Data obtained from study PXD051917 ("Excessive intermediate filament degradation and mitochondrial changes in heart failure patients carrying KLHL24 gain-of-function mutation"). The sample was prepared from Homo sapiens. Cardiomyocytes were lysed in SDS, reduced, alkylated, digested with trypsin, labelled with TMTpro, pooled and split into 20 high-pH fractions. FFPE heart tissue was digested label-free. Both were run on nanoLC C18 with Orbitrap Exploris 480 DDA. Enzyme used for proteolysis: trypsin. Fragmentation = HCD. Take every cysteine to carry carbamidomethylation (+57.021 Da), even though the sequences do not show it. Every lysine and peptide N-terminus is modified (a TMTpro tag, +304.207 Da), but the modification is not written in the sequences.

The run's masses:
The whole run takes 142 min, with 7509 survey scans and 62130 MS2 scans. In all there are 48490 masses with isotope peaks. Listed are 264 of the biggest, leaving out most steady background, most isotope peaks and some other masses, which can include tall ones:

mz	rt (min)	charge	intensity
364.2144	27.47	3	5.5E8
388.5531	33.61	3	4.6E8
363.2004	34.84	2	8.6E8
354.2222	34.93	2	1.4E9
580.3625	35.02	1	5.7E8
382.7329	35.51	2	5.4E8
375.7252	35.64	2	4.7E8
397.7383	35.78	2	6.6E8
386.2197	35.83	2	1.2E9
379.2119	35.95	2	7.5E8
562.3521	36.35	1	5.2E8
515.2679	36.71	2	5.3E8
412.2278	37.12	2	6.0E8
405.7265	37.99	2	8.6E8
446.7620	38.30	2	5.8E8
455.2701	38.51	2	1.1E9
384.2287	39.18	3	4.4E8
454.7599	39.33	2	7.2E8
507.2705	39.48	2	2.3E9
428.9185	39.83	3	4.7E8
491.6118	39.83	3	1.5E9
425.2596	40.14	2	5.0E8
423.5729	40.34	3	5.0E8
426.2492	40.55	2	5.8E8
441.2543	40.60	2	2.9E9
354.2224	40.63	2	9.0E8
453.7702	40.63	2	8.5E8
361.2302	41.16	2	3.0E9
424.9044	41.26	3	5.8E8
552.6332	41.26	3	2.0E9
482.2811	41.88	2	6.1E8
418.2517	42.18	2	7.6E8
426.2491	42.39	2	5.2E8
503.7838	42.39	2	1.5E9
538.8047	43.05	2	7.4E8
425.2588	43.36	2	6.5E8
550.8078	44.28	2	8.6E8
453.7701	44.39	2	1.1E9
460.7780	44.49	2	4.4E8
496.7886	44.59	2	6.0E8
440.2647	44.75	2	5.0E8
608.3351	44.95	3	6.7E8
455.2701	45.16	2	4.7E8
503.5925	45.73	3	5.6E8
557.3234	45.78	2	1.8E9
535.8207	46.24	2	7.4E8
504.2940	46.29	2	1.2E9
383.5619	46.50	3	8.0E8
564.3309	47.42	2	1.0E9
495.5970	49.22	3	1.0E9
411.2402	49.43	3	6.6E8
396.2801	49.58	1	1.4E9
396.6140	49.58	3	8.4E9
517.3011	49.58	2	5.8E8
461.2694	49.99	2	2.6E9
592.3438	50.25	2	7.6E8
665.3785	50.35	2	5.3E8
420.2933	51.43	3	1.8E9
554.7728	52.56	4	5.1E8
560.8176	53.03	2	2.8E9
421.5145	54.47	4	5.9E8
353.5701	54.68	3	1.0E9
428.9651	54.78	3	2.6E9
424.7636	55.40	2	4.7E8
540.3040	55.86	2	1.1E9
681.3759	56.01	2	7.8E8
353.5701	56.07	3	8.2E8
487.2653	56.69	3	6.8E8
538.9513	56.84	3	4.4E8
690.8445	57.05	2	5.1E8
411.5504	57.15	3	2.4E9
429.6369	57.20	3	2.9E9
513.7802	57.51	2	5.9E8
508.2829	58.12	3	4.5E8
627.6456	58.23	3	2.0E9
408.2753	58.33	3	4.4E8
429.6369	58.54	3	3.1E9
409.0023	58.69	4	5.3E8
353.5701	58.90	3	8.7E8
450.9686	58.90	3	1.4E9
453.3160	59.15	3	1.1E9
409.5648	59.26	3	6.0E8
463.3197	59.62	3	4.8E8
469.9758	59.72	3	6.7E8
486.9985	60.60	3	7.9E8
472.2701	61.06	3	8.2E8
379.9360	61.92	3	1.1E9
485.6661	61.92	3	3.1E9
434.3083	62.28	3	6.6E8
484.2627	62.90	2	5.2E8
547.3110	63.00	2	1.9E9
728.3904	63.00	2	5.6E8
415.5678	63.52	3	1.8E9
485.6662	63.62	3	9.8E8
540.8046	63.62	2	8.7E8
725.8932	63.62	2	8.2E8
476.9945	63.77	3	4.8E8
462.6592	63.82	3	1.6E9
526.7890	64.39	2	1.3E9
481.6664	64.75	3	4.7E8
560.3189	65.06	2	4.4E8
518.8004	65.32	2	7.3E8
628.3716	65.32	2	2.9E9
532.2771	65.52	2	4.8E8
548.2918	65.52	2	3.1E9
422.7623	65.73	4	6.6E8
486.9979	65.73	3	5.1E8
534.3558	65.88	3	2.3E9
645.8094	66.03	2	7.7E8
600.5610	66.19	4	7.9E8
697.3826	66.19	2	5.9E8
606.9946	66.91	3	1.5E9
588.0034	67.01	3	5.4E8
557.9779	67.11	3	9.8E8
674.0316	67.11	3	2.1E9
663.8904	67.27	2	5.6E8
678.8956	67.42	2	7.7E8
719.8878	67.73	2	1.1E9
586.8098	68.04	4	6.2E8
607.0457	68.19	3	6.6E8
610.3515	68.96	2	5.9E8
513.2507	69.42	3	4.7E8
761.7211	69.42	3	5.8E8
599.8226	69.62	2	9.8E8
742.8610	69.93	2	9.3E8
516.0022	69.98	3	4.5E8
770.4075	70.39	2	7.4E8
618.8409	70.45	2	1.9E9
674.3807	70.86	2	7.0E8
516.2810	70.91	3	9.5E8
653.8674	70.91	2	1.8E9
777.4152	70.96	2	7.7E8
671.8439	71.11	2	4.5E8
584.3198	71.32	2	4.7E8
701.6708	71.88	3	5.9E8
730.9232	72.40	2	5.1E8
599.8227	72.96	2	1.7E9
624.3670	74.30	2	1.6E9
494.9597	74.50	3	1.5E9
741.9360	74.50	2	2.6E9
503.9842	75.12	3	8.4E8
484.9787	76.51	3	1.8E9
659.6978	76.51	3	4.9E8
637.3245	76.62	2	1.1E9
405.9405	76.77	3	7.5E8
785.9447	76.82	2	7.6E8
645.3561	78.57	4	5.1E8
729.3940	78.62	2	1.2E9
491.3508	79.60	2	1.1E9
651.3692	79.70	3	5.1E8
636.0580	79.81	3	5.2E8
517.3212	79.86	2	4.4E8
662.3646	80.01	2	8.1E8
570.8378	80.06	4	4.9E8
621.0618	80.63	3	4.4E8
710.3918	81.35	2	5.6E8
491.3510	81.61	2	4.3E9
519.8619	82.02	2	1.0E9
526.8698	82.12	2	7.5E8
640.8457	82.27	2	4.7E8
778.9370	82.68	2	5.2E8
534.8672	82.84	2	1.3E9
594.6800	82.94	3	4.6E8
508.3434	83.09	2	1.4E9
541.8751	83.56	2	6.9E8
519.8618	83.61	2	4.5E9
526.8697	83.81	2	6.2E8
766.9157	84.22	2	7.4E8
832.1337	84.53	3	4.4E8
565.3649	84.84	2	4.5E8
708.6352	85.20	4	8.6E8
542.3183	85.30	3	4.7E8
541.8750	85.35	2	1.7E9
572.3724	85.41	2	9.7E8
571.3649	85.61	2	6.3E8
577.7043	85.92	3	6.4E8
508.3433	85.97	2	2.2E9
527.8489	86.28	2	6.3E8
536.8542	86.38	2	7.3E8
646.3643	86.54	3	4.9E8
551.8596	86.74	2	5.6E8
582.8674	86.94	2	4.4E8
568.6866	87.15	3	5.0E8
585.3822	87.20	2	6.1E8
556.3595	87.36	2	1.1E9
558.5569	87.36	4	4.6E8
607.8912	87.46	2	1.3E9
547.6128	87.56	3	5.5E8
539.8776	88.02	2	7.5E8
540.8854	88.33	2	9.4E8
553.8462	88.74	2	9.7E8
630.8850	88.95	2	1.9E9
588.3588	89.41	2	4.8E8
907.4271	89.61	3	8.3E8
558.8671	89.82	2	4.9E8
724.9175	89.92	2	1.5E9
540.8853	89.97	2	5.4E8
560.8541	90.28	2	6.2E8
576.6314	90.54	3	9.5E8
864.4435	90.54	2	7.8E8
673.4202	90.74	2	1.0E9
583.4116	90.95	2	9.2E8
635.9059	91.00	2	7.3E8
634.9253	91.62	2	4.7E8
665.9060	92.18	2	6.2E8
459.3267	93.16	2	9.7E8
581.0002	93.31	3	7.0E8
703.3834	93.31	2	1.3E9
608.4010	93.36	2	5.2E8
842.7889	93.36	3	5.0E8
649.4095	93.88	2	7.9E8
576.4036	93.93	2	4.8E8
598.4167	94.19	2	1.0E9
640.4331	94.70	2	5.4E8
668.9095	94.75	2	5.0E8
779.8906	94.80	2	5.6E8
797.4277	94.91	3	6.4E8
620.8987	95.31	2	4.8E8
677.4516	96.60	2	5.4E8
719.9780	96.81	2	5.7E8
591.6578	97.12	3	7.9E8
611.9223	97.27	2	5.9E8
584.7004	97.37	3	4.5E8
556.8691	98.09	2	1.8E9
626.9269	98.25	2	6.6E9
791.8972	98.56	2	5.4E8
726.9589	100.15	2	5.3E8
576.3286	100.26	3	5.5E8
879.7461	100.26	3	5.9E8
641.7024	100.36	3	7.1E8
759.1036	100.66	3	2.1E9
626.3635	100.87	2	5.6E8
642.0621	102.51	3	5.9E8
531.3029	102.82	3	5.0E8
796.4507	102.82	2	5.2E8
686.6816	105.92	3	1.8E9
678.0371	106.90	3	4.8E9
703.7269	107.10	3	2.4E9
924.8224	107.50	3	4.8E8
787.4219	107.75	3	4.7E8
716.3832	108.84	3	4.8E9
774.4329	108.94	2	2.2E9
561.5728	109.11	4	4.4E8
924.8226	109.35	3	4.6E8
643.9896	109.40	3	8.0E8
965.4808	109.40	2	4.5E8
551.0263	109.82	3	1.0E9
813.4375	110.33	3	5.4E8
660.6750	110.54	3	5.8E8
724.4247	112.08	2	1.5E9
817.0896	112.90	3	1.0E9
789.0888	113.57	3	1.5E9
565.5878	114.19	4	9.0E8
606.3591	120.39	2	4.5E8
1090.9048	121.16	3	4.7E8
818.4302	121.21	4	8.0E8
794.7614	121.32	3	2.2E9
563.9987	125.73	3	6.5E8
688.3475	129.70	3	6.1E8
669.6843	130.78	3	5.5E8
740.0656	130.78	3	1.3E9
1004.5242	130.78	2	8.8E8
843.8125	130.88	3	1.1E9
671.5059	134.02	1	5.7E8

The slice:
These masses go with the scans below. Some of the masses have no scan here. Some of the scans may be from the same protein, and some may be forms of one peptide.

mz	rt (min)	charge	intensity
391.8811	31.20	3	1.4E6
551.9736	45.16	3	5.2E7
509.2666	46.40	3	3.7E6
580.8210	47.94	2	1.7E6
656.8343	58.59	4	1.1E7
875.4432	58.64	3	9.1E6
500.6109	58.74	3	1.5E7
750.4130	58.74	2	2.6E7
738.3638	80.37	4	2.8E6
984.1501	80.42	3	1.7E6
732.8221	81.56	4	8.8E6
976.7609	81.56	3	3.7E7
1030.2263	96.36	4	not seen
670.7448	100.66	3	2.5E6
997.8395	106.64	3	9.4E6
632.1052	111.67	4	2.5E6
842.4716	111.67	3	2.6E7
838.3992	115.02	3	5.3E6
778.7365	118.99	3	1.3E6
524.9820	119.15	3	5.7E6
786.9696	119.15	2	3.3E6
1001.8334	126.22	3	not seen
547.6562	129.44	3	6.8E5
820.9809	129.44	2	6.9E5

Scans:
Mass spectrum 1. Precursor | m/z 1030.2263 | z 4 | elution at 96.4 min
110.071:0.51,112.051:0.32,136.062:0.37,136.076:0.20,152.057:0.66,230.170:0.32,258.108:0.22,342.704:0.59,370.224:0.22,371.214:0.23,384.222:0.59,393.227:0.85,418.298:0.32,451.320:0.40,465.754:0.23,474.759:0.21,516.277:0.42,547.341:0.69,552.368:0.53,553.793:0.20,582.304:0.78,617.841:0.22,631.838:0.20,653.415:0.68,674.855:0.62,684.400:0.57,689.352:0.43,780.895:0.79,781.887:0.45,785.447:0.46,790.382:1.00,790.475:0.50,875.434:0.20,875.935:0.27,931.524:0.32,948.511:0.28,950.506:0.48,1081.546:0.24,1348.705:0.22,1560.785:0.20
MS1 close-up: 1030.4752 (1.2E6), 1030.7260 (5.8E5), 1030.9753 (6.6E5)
Leading candidate: IEHTYTGGVDSDLGEAMSDCDPDGPLMCHTTK (confident, 99%)
Source protein: 116 kDa U5 small nuclear ribonucleoprotein component (EFTUD2, Q15029)
Identified fragments: {"451.320": "y1", "552.368": "y2", "653.415": "y3", "790.475": "y4", "950.506": "y5", "1081.546": "y6", "1348.705": "y9", "674.855": "y9²⁺", "1560.785": "y11", "780.895": "y11²⁺", "418.298": "b1", "547.341": "b2", "684.400": "b3", "342.704": "b3²⁺", "785.447": "b4", "393.227": "b4²⁺", "948.511": "b5", "474.759": "b5²⁺", "553.793": "b7²⁺", "582.304": "b8²⁺", "631.838": "b9²⁺", "689.352": "b10²⁺", "790.382": "b12²⁺", "875.434": "b14²⁺", "384.222": "b4-H2O²⁺", "465.754": "b5-H2O²⁺", "516.277": "b6-H2O²⁺", "258.108": "internal-GEA", "110.071": "immonium H", "136.076": "immonium Y", "875.935": "b14²⁺ M+1"}

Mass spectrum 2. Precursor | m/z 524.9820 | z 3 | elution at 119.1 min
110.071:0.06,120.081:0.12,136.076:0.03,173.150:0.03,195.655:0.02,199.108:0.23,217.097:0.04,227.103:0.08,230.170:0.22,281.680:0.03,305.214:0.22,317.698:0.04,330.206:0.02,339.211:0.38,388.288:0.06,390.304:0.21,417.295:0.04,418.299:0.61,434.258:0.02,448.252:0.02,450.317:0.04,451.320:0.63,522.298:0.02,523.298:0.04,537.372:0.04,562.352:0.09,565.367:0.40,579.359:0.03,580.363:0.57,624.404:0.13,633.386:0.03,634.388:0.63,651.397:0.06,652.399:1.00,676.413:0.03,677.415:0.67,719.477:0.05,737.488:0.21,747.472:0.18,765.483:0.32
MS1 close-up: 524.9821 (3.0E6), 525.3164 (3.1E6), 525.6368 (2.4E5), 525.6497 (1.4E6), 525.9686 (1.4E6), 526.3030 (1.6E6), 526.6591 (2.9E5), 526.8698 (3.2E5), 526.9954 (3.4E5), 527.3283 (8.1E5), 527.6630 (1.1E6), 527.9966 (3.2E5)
Leading candidate: IFSLMPEK (confident, 99%)
Source protein: Small ribosomal subunit protein mS39 (PTCD3, Q96EY7)
Identified fragments: {"451.320": "y1", "580.363": "y2", "677.415": "y3", "339.211": "y3²⁺", "418.299": "b1", "565.367": "b2", "652.399": "b3", "765.483": "b4", "562.352": "y2-H2O", "281.680": "y2-H2O²⁺", "330.206": "y3-H2O²⁺", "634.388": "b3-H2O", "747.472": "b4-H2O", "390.304": "a1", "537.372": "a2", "624.404": "a3", "737.488": "a4", "199.108": "internal-PE-CO", "227.103": "internal-PE", "120.081": "immonium F", "305.214": "whole tag"}

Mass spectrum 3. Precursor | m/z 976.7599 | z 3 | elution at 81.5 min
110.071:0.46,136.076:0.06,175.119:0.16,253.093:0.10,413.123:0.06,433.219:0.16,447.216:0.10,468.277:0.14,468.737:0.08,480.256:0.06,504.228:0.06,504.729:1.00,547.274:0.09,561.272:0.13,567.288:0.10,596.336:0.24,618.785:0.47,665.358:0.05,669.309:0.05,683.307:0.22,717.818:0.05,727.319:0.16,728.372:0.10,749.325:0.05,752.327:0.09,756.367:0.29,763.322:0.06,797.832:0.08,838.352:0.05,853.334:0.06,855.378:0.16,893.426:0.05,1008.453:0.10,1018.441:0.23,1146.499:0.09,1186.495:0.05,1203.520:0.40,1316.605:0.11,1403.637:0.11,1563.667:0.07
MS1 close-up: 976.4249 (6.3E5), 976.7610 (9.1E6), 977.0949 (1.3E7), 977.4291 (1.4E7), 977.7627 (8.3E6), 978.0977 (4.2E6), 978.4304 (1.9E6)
Leading candidate: YQCHDIDECSLGQYQCSSFAR (confident, 99%)
Source protein: Nephronectin (NPNT, Q6UXI9)
Identified fragments: {"175.119": "y1", "480.256": "y4", "567.288": "y5", "727.319": "y6", "855.378": "y7", "1018.441": "y8", "1146.499": "y9", "1203.520": "y10", "1316.605": "y11", "1403.637": "y12", "1563.667": "y13", "468.277": "b1", "596.336": "b2", "756.367": "b3", "893.426": "b4", "447.216": "b4²⁺", "1008.453": "b5", "504.729": "b5²⁺", "561.272": "b6²⁺", "618.785": "b7²⁺", "683.307": "b8²⁺", "763.322": "b9²⁺", "838.352": "y7-NH3", "1186.495": "y10-NH3", "797.832": "b10-H2O²⁺", "728.372": "a3", "253.093": "internal-HD", "413.123": "internal-CHD", "110.071": "immonium H", "136.076": "immonium Y"}

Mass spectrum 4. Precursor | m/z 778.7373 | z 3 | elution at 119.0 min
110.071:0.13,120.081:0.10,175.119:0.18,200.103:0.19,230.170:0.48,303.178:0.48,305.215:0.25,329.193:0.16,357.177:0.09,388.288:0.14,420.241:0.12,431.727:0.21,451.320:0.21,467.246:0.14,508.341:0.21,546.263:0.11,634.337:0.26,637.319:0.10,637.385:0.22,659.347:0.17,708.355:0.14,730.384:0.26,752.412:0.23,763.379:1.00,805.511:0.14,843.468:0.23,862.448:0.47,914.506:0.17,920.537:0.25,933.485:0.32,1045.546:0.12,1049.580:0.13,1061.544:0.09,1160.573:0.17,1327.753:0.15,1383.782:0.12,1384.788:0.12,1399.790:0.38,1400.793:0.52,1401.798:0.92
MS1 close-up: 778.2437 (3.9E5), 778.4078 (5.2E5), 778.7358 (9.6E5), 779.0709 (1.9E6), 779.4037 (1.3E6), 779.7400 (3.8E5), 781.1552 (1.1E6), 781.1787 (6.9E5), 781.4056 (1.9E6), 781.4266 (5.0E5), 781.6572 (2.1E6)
Leading candidate: DVDEVAQLDMALALQDQR (confident, 99%)
Source protein: F-box only protein 30 (FBXO30, Q8TB52)
Identified fragments: {"175.119": "y1", "303.178": "y2", "546.263": "y4", "659.347": "y5", "730.384": "y6", "843.468": "y7", "914.506": "y8", "1045.546": "y9", "1160.573": "y10", "420.241": "b1", "634.337": "b3", "763.379": "b4", "862.448": "b5", "933.485": "b6", "1061.544": "b7", "200.103": "internal-AQ", "357.177": "internal-QLD", "305.215": "whole tag"}

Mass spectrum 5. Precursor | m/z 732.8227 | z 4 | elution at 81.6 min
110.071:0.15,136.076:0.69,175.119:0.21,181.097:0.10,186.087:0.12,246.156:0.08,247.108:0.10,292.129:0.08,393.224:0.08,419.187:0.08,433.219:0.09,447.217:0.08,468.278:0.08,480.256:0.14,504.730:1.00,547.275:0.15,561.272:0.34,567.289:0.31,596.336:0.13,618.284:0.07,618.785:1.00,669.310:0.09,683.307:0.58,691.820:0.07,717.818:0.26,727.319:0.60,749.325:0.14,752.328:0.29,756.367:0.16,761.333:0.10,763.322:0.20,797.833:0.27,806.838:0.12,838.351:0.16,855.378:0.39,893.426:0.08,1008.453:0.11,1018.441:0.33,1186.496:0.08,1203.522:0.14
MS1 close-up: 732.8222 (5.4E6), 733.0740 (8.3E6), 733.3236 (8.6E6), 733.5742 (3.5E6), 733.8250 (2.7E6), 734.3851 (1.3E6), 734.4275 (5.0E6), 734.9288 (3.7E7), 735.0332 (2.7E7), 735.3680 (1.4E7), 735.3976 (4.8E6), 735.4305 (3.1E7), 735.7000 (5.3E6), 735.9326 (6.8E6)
Same neutral mass as scan 3, at another charge and at about the same time. The peaks in common include that scan's b9²⁺, y1, y4, y5, y6, y7, y8 and y10.
Leading candidate: YQCHDIDECSLGQYQCSSFAR (confident, 99%)
Source protein: Nephronectin (NPNT, Q6UXI9)
Identified fragments: {"175.119": "y1", "246.156": "y2", "393.224": "y3", "480.256": "y4", "567.289": "y5", "727.319": "y6", "855.378": "y7", "1018.441": "y8", "1203.522": "y10", "468.278": "b1", "596.336": "b2", "756.367": "b3", "893.426": "b4", "447.217": "b4²⁺", "1008.453": "b5", "504.730": "b5²⁺", "561.272": "b6²⁺", "618.785": "b7²⁺", "683.307": "b8²⁺", "763.322": "b9²⁺", "806.838": "b10²⁺", "838.351": "y7-NH3", "419.187": "y7-H2O²⁺", "1186.496": "y10-NH3", "797.833": "b10-H2O²⁺", "186.087": "internal-GQ", "292.129": "internal-QY", "110.071": "immonium H", "136.076": "immonium Y"}

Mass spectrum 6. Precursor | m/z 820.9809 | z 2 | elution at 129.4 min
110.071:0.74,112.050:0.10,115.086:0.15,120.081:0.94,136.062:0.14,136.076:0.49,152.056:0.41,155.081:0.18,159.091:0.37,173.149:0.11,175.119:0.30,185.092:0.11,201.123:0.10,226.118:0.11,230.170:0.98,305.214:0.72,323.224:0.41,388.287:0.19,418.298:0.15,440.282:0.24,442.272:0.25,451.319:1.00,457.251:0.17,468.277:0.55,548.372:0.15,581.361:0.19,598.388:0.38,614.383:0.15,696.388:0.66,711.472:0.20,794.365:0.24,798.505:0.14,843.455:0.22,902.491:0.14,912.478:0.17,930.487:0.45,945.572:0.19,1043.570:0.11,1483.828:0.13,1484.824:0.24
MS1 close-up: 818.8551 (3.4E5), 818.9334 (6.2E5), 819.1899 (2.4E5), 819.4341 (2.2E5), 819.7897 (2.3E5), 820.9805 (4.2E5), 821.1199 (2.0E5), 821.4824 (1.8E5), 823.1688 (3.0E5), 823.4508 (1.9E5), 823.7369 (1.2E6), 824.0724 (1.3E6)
Leading candidate: YLDFSLFK (confident, 99%)
Source protein: Monocarboxylate transporter 2 (SLC16A7, O60669)
Identified fragments: {"451.319": "y1", "598.388": "y2", "711.472": "y3", "798.505": "y4", "945.572": "y5", "468.277": "b1", "581.361": "b2", "696.388": "b3", "843.455": "b4", "930.487": "b5", "1043.570": "b6", "912.478": "b5-H2O", "440.282": "a1", "902.491": "a5", "201.123": "internal-SL", "120.081": "immonium F", "136.076": "immonium Y", "305.214": "whole tag"}

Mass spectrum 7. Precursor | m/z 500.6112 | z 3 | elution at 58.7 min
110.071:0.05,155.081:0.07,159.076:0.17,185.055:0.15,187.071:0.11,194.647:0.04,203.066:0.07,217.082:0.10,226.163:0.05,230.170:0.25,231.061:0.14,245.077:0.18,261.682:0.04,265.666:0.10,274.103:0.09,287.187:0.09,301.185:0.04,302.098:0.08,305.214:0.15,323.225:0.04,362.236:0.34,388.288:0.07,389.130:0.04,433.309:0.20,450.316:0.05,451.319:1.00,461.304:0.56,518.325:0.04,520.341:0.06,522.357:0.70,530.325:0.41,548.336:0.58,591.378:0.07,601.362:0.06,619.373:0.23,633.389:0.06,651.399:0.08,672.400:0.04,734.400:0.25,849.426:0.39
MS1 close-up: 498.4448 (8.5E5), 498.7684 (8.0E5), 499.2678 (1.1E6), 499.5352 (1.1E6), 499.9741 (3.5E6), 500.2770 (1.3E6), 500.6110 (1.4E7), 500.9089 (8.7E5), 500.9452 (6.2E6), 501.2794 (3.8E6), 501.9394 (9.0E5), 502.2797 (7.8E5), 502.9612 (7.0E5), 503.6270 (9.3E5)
Leading candidate: GVSADDEAK (confident, 99%)
Source protein: Nephronectin (NPNT, Q6UXI9)
Identified fragments: {"451.319": "y1", "226.163": "y1²⁺", "522.357": "y2", "261.682": "y2²⁺", "651.399": "y3", "362.236": "b1", "461.304": "b2", "548.336": "b3", "619.373": "b4", "734.400": "b5", "849.426": "b6", "633.389": "y3-H2O", "530.325": "b3-H2O", "601.362": "b4-H2O", "433.309": "a2", "520.341": "a3", "591.378": "a4", "159.076": "internal-SA", "187.071": "internal-AD", "203.066": "internal-DD-CO", "217.082": "internal-DE-CO", "231.061": "internal-DD", "245.077": "internal-DE", "274.103": "internal-SAD", "302.098": "internal-ADD", "389.130": "internal-SADD", "305.214": "whole tag"}

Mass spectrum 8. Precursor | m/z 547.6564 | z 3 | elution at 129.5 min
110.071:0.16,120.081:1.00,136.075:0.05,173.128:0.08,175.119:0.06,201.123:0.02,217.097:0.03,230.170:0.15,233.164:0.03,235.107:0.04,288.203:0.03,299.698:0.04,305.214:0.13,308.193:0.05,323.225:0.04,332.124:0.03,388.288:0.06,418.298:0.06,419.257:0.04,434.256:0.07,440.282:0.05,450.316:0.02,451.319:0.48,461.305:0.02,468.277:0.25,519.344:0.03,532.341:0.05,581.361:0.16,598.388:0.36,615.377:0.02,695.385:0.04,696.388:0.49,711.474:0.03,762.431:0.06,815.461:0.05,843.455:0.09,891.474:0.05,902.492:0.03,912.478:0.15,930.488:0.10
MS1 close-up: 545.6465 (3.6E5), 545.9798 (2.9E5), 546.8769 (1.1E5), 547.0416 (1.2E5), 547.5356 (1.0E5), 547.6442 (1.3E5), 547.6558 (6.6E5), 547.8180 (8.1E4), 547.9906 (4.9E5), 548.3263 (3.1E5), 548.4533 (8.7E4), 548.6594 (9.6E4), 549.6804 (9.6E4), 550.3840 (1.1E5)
Same neutral mass as scan 6, at another charge and at about the same time. The peaks in common include scan 6's b1, b2, b3, b4, b5, y1, y2 and y3.
Leading candidate: YLDFSLFK (confident, 99%)
Source protein: Monocarboxylate transporter 2 (SLC16A7, O60669)
Identified fragments: {"451.319": "y1", "598.388": "y2", "299.698": "y2²⁺", "711.474": "y3", "468.277": "b1", "581.361": "b2", "696.388": "b3", "843.455": "b4", "930.488": "b5", "912.478": "b5-H2O", "440.282": "a1", "815.461": "a4", "902.492": "a5", "173.128": "internal-SL-CO", "201.123": "internal-SL", "217.097": "internal-FS-H2O", "235.107": "internal-FS", "120.081": "immonium F", "136.075": "immonium Y", "305.214": "whole tag"}

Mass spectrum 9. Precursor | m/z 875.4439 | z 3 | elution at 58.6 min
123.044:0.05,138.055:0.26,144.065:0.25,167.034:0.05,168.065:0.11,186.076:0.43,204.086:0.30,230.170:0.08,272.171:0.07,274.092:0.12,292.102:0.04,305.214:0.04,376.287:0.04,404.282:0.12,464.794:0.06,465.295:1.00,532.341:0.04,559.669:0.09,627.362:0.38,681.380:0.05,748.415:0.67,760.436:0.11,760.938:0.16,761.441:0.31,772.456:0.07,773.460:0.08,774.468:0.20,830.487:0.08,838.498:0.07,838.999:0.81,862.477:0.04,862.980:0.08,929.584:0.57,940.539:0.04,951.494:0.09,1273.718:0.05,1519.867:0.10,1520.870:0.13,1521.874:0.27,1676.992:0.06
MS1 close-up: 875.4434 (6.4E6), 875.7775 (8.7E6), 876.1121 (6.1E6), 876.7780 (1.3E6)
Leading candidate: VQT[+947.3230]DPQKPR (probable, 90%)
Source protein: Nephronectin (NPNT, Q6UXI9)
Identified fragments: {"272.171": "y2", "929.584": "y5", "465.295": "y5²⁺", "1273.718": "y8", "404.282": "b1", "532.341": "b2", "748.415": "b4", "376.287": "a1", "138.055": "ox HexNAc fragment", "144.065": "ox HexNAc fragment", "168.065": "ox HexNAc-2H2O", "186.076": "ox HexNAc-H2O", "204.086": "ox HexNAc", "274.092": "ox NeuAc-H2O", "292.102": "ox NeuAc", "559.669": "Y0³⁺", "627.362": "Y1³⁺", "838.999": "Y0²⁺", "940.539": "Y1²⁺", "1676.992": "Y0", "305.214": "whole tag"}

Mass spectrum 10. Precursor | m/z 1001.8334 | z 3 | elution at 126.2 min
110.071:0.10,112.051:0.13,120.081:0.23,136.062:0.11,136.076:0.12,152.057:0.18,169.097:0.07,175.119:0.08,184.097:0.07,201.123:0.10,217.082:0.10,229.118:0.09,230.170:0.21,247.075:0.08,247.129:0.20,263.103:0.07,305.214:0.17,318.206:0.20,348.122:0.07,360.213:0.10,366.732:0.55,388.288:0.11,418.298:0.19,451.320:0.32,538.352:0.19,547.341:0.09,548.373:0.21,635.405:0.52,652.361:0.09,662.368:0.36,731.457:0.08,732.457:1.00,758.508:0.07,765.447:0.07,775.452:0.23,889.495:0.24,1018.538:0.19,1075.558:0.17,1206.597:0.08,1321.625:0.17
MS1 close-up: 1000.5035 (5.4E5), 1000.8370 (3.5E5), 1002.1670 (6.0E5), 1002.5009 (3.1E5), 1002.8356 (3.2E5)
Leading candidate: IEDLNEGMDFDTMDIDLPPSK (confident, 99%)
Source protein: Cohesin subunit SA-2 (STAG2, Q8N3U4)
Identified fragments: {"451.320": "y1", "538.352": "y2", "635.405": "y3", "318.206": "y3²⁺", "732.457": "y4", "366.732": "y4²⁺", "418.298": "b1", "547.341": "b2", "662.368": "b3", "775.452": "b4", "889.495": "b5", "1018.538": "b6", "1075.558": "b7", "1206.597": "b8", "1321.625": "b9", "201.123": "internal-DL-CO", "217.082": "internal-DT", "229.118": "internal-DL", "247.075": "internal-MD", "263.103": "internal-DF", "348.122": "internal-DTM", "120.081": "immonium F", "305.214": "whole tag"}

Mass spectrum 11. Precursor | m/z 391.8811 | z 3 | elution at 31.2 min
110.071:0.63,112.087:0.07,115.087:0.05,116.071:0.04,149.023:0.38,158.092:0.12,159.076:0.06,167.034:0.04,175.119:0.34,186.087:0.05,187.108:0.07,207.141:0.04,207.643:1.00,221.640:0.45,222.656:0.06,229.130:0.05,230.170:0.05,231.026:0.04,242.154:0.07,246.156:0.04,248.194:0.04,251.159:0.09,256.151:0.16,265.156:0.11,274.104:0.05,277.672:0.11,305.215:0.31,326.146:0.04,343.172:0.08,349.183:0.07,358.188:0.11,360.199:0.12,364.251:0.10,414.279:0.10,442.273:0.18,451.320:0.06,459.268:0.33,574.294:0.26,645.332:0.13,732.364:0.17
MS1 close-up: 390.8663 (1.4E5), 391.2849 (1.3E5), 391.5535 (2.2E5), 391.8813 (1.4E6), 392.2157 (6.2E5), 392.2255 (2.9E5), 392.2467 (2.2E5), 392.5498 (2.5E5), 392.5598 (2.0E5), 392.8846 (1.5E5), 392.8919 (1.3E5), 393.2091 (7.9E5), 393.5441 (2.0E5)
Leading candidate: HSADVNAR (confident, 99%)
Source protein: Serine/threonine-protein phosphatase 6 regulatory ankyrin repeat subunit A (ANKRD28, O15084) (or a close relative)
Identified fragments: {"175.119": "y1", "246.156": "y2", "360.199": "y3", "459.268": "y4", "574.294": "y5", "645.332": "y6", "732.364": "y7", "442.273": "b1", "221.640": "b1²⁺", "265.156": "b2²⁺", "358.188": "b4²⁺", "158.092": "y1-NH3", "229.130": "y2-NH3", "343.172": "y3-NH3", "256.151": "b2-H2O²⁺", "349.183": "b4-H2O²⁺", "414.279": "a1", "159.076": "internal-SA", "186.087": "internal-NA", "274.104": "internal-SAD", "110.071": "immonium H", "112.087": "immonium R-NH3", "305.215": "whole tag"}

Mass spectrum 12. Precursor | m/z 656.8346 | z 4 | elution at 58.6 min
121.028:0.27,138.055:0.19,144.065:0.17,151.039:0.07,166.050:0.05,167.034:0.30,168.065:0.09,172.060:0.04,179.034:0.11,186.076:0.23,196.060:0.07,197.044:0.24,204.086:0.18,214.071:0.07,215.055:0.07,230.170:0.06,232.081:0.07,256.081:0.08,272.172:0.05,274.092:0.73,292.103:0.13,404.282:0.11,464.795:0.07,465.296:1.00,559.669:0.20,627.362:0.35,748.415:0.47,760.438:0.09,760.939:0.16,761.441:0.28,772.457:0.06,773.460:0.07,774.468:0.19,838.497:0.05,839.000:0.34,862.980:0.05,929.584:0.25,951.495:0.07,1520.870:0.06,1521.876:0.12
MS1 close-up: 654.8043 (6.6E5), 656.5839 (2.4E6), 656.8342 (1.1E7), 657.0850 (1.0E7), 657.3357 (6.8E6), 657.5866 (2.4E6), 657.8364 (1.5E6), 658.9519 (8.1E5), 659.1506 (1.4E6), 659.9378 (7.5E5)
Leading candidate: unknown

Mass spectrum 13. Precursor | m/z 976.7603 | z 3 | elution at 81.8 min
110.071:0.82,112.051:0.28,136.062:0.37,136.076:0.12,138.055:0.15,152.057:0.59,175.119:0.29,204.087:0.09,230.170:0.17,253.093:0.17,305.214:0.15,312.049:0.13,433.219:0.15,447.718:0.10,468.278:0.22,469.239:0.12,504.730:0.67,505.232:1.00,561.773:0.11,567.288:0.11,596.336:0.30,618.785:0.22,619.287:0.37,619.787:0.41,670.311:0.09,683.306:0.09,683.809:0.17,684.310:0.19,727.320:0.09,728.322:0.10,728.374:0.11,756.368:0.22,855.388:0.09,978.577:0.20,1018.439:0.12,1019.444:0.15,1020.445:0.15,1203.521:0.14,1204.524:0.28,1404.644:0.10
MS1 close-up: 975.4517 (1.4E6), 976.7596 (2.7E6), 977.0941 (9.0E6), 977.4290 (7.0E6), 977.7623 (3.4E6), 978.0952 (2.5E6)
The same precursor as scan 3 and at about the same time. Recurring here: that scan's b5²⁺, b7²⁺, b8²⁺, y1, y5, y6, y8 and y10.
Leading candidate: YQCHDIDECSLGQYQCSSFAR (confident, 99%)
Source protein: Nephronectin (NPNT, Q6UXI9)
Identified fragments: {"175.119": "y1", "567.288": "y5", "727.320": "y6", "1018.439": "y8", "1203.521": "y10", "468.278": "b1", "596.336": "b2", "756.368": "b3", "504.730": "b5²⁺", "618.785": "b7²⁺", "683.306": "b8²⁺", "728.374": "a3", "110.071": "immonium H", "136.076": "immonium Y", "305.214": "whole tag", "1019.444": "y8 M+1", "1020.445": "y8 M+2"}

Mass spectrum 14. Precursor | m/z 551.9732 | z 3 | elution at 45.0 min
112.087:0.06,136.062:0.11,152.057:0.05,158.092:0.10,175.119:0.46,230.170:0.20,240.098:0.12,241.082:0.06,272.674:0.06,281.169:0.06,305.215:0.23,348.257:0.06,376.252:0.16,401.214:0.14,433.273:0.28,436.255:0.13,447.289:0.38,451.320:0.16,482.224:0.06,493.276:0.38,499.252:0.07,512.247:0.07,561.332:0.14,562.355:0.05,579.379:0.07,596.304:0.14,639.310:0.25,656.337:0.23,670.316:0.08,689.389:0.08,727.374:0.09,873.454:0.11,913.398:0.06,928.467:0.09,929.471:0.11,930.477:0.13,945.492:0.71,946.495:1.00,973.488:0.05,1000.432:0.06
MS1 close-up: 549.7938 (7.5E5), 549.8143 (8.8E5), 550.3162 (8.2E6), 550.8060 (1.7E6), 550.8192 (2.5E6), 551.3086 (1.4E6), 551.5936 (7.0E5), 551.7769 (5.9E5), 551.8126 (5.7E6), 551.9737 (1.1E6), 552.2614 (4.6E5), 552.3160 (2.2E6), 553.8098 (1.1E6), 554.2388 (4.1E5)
Leading candidate: QQQQEEQK (confident, 99%)
Source protein: GRB10-interacting GYF protein 1 (GIGYF1, O75420)
Identified fragments: {"451.320": "y1", "579.379": "y2", "433.273": "b1", "561.332": "b2", "689.389": "b3", "946.495": "b5", "562.355": "y2-NH3", "929.471": "b5-NH3", "305.215": "whole tag"}

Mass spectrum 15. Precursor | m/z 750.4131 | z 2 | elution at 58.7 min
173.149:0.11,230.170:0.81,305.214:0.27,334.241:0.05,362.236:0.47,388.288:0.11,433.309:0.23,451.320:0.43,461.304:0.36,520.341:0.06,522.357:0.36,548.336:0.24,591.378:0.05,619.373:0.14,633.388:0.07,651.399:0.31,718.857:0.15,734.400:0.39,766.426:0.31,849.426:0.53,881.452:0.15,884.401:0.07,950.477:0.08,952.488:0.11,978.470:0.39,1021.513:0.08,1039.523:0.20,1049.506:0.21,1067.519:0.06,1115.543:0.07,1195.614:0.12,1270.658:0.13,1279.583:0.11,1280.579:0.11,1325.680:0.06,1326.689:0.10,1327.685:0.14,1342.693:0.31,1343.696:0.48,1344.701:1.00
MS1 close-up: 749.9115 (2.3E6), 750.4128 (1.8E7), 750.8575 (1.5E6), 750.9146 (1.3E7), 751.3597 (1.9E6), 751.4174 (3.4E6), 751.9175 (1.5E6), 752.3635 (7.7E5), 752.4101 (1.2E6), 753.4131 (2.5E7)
Same neutral mass as scan 7, at another charge and at about the same time. Recurring here: scan 7's b2, b3, b4, b5, b6, y1, y2 and y3.
Leading candidate: GVSADDEAK (confident, 99%)
Source protein: Nephronectin (NPNT, Q6UXI9)
Identified fragments: {"451.320": "y1", "522.357": "y2", "651.399": "y3", "766.426": "y4", "881.452": "y5", "952.488": "y6", "1039.523": "y7", "362.236": "b1", "461.304": "b2", "548.336": "b3", "619.373": "b4", "734.400": "b5", "849.426": "b6", "978.470": "b7", "1049.506": "b8", "633.388": "y3-H2O", "1021.513": "y7-H2O", "334.241": "a1", "433.309": "a2", "520.341": "a3", "591.378": "a4", "950.477": "a7", "305.214": "whole tag"}

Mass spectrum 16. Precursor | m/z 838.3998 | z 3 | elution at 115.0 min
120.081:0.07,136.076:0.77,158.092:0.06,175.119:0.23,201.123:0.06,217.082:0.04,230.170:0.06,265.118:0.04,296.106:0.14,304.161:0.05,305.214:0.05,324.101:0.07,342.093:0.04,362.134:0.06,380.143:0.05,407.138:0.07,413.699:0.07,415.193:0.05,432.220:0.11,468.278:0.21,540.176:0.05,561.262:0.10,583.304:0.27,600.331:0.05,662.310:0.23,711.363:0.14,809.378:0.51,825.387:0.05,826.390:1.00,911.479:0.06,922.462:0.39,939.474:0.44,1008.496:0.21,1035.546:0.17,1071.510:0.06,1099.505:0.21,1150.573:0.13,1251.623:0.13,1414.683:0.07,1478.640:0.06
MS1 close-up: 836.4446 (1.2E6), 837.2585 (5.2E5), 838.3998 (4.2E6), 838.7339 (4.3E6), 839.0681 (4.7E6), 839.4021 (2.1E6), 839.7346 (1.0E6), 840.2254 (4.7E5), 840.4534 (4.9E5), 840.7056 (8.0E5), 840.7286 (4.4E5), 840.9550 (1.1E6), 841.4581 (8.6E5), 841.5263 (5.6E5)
Leading candidate: YDQDLCYTDILFTEQER (confident, 99%)
Source protein: 116 kDa U5 small nuclear ribonucleoprotein component (EFTUD2, Q15029)
Identified fragments: {"175.119": "y1", "304.161": "y2", "432.220": "y3", "561.262": "y4", "662.310": "y5", "809.378": "y6", "922.462": "y7", "1035.546": "y8", "1150.573": "y9", "1251.623": "y10", "1414.683": "y11", "468.278": "b1", "583.304": "b2", "711.363": "b3", "826.390": "b4", "939.474": "b5", "1099.505": "b6", "1478.640": "b9", "158.092": "y1-NH3", "415.193": "y3-NH3", "911.479": "a5", "1071.510": "a6", "217.082": "internal-TD", "265.118": "internal-YT", "296.106": "internal-CY-CO", "324.101": "internal-CY", "362.134": "internal-YTD-H2O", "380.143": "internal-YTD", "540.176": "internal-CYTD", "120.081": "immonium F", "136.076": "immonium Y", "305.214": "whole tag"}

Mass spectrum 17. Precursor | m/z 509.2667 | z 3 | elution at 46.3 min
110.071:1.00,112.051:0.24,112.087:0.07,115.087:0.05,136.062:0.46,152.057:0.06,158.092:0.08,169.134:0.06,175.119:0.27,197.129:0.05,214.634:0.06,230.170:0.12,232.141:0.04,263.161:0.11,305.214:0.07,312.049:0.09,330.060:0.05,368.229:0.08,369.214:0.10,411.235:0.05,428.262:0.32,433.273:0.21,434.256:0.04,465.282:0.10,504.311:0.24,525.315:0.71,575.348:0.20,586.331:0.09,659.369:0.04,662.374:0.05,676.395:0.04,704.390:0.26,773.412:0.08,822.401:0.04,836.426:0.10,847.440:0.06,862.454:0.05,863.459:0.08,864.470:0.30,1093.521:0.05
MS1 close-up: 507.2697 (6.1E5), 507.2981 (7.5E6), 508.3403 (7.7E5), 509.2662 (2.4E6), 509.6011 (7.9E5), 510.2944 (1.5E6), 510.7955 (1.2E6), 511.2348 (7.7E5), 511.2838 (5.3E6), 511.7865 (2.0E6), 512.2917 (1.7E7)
Leading candidate: QAAECHPPVGR (confident, 99%)
Source protein: Cohesin subunit SA-2 (STAG2, Q8N3U4)
Identified fragments: {"175.119": "y1", "232.141": "y2", "428.262": "y4", "214.634": "y4²⁺", "525.315": "y5", "263.161": "y5²⁺", "662.374": "y6", "822.401": "y7", "1093.521": "y10", "433.273": "b1", "504.311": "b2", "575.348": "b3", "704.390": "b4", "158.092": "y1-NH3", "411.235": "y4-NH3", "676.395": "a4", "169.134": "internal-PV-CO", "197.129": "internal-PV", "110.071": "immonium H", "112.087": "immonium R-NH3", "305.214": "whole tag"}

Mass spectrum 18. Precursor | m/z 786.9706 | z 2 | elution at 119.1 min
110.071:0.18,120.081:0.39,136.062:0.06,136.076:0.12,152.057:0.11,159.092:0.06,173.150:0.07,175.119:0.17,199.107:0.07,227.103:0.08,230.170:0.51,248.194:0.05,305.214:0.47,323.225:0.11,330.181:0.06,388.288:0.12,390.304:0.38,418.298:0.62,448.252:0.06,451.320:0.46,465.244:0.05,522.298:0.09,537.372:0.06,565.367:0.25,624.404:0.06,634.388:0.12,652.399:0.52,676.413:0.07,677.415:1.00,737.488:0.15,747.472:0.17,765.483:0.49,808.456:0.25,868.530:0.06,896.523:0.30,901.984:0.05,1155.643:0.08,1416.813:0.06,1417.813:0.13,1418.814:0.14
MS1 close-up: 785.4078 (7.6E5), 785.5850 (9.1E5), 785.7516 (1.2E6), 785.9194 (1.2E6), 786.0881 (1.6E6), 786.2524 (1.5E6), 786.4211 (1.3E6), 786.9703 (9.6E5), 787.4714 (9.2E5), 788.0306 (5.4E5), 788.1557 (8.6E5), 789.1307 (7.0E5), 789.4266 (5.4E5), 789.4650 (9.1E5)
Same neutral mass as scan 2, at another charge and at about the same time. Recurring here: scan 2's b1, b2, b3, b4, y1 and y3.
Leading candidate: IFSLMPEK (confident, 99%)
Source protein: Small ribosomal subunit protein mS39 (PTCD3, Q96EY7)
Identified fragments: {"451.320": "y1", "677.415": "y3", "808.456": "y4", "1155.643": "y7", "418.298": "b1", "565.367": "b2", "652.399": "b3", "765.483": "b4", "896.523": "b5", "634.388": "b3-H2O", "747.472": "b4-H2O", "390.304": "a1", "537.372": "a2", "624.404": "a3", "737.488": "a4", "868.530": "a5", "199.107": "internal-PE-CO", "227.103": "internal-PE", "120.081": "immonium F", "305.214": "whole tag"}

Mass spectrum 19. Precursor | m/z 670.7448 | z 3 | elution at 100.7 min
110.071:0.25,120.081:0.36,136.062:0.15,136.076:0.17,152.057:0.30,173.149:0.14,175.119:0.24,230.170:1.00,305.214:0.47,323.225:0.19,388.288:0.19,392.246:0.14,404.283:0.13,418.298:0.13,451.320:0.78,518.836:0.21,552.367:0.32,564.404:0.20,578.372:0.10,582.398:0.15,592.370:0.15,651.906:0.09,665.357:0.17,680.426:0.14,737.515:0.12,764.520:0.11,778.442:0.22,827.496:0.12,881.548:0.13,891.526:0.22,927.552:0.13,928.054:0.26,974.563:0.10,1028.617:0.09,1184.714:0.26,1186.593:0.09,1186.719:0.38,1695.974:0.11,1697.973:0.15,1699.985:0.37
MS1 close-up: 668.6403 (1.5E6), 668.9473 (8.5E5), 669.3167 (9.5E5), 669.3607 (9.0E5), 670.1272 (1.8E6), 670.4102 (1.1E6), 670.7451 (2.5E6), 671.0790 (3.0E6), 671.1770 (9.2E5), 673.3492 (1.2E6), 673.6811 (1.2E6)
Leading candidate: KLGEFFQTK (confident, 99%)
Source protein: 116 kDa U5 small nuclear ribonucleoprotein component (EFTUD2, Q15029)
Identified fragments: {"451.320": "y1", "552.367": "y2", "680.426": "y3", "827.496": "y4", "974.563": "y5", "737.515": "b1", "518.836": "b4²⁺", "592.370": "b5²⁺", "120.081": "immonium F", "305.214": "whole tag"}

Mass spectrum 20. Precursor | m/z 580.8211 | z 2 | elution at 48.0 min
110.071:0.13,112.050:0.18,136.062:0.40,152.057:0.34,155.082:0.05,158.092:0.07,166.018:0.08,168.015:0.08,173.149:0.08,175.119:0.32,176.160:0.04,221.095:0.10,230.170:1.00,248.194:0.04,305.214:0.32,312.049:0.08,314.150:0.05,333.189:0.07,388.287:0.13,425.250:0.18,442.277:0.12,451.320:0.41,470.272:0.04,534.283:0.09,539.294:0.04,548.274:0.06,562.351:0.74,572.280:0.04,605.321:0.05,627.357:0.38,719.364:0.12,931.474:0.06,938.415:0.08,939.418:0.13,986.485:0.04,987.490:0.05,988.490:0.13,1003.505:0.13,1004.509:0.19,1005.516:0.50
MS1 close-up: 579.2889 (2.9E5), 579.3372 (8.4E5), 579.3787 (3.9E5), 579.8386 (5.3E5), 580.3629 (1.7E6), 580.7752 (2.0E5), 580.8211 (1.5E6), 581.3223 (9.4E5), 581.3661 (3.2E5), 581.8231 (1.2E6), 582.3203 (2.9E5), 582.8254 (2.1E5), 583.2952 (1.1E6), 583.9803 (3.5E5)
Leading candidate: NDANPGIR (confident, 99%)
Source protein: Serine/threonine-protein phosphatase 6 regulatory ankyrin repeat subunit A (ANKRD28, O15084)
Identified fragments: {"175.119": "y1", "442.277": "y4", "627.357": "y6", "534.283": "b2", "605.321": "b3", "719.364": "b4", "158.092": "y1-NH3", "425.250": "y4-NH3", "539.294": "y5-NH3", "305.214": "whole tag"}

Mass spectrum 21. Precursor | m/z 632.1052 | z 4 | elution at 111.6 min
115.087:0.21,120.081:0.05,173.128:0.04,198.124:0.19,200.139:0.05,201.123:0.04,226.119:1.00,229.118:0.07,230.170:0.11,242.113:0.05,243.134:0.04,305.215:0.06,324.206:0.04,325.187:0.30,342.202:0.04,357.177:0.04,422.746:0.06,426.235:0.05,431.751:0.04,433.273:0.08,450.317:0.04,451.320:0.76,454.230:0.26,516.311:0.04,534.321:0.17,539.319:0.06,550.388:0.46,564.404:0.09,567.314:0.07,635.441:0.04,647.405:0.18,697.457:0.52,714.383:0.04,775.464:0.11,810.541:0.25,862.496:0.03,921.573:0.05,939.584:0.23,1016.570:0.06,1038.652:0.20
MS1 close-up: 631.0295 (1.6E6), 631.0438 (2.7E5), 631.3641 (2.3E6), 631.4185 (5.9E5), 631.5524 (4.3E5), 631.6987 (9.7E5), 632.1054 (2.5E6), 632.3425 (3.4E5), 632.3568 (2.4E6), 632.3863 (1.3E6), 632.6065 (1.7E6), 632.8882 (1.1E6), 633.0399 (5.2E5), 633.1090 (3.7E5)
Leading candidate: QTLQSATVEAIEADEAIK (probable, 90%)
Source protein: Protein phosphatase 3 catalytic subunit alpha (PPP3CA, Q08209)
Identified fragments: {"451.320": "y1", "564.404": "y2", "635.441": "y3", "433.273": "b1", "534.321": "b2", "647.405": "b3", "775.464": "b4", "862.496": "b5", "516.311": "b2-H2O", "1016.570": "b7-H2O", "305.215": "whole tag"}

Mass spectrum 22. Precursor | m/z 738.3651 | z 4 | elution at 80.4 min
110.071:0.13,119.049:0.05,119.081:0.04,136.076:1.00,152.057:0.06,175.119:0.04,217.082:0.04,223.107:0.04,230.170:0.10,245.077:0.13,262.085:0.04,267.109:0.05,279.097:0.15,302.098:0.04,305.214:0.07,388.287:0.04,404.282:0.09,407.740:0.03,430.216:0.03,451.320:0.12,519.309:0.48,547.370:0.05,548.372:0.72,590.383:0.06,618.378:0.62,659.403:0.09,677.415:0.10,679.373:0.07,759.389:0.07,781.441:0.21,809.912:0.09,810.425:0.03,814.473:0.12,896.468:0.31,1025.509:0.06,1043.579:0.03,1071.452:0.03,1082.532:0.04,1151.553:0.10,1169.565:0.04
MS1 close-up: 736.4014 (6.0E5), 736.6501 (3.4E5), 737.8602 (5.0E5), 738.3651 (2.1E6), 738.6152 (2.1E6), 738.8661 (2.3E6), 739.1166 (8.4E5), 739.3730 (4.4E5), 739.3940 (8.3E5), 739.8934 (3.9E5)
Leading candidate: VDVYDEGSYTCSVQTQHEPK (confident, 99%)
Source protein: Limbic system-associated membrane protein (LSAMP, Q13449)
Identified fragments: {"451.320": "y1", "548.372": "y2", "677.415": "y3", "814.473": "y4", "407.740": "y4²⁺", "1043.579": "y6", "679.373": "y9²⁺", "759.389": "y10²⁺", "809.912": "y11²⁺", "404.282": "b1", "519.309": "b2", "618.378": "b3", "781.441": "b4", "896.468": "b5", "1025.509": "b6", "1082.532": "b7", "1169.565": "b8", "659.403": "y3-H2O", "1151.553": "b8-H2O", "590.383": "a3", "217.082": "internal-DE-CO", "245.077": "internal-DE", "262.085": "internal-TC", "267.109": "internal-HE", "279.097": "internal-YD", "302.098": "internal-DEG", "110.071": "immonium H", "136.076": "immonium Y", "305.214": "whole tag"}

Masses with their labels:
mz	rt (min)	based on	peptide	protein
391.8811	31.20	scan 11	HSADVNAR	ANKRD28 (or a close relative)
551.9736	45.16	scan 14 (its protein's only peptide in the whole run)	QQQQEEQK	GIGYF1 (rests on one peptide)
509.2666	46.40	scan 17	QAAECHPPVGR	STAG2
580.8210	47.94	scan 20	NDANPGIR	ANKRD28
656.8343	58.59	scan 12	not assigned	-
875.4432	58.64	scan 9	VQT[+947.3230]DPQKPR	NPNT
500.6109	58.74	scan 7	GVSADDEAK	NPNT
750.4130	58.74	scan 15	GVSADDEAK	NPNT
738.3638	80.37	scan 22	VDVYDEGSYTCSVQTQHEPK	LSAMP
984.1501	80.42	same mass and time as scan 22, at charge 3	VDVYDEGSYTCSVQTQHEPK	LSAMP
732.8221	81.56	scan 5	YQCHDIDECSLGQYQCSSFAR	NPNT
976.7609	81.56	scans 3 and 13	YQCHDIDECSLGQYQCSSFAR	NPNT
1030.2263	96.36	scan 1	IEHTYTGGVDSDLGEAMSDCDPDGPLMCHTTK	EFTUD2
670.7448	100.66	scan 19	KLGEFFQTK	EFTUD2
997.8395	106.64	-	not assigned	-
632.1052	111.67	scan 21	QTLQSATVEAIEADEAIK	PPP3CA
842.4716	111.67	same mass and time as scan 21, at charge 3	QTLQSATVEAIEADEAIK	PPP3CA
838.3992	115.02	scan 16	YDQDLCYTDILFTEQER	EFTUD2
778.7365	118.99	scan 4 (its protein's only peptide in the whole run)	DVDEVAQLDMALALQDQR	FBXO30 (rests on one peptide)
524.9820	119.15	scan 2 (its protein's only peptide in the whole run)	IFSLMPEK	PTCD3 (rests on one peptide)
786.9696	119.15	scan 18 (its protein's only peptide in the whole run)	IFSLMPEK	PTCD3 (rests on one peptide)
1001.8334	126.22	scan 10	IEDLNEGMDFDTMDIDLPPSK	STAG2
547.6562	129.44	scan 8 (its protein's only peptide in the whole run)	YLDFSLFK	SLC16A7 (rests on one peptide)
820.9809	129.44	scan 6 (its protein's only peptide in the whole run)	YLDFSLFK	SLC16A7 (rests on one peptide)

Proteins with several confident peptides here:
- Scans 1, 16 and 19: 3 peptides of 116 kDa U5 small nuclear ribonucleoprotein component (EFTUD2, Q15029). These scans cover residues 161-177, 449-480 and 713-721 of its 972 residues.
- Scans 3, 5, 7, 9, 13 and 15: 3 peptides of Nephronectin (NPNT, Q6UXI9). These scans cover residues 210-230, 374-382 and 404-412 of its 565 residues.
- Scans 10 and 17: 2 peptides of Cohesin subunit SA-2 (STAG2, Q8N3U4). These scans cover residues 531-541 and 1182-1202 of its 1231 residues.
- Scans 11 and 20: 2 peptides of Serine/threonine-protein phosphatase 6 regulatory ankyrin repeat subunit A (ANKRD28, O15084). These scans cover residues 96-103 and 494-501 of its 1053 residues. 1 of the peptides could also come from a close relative.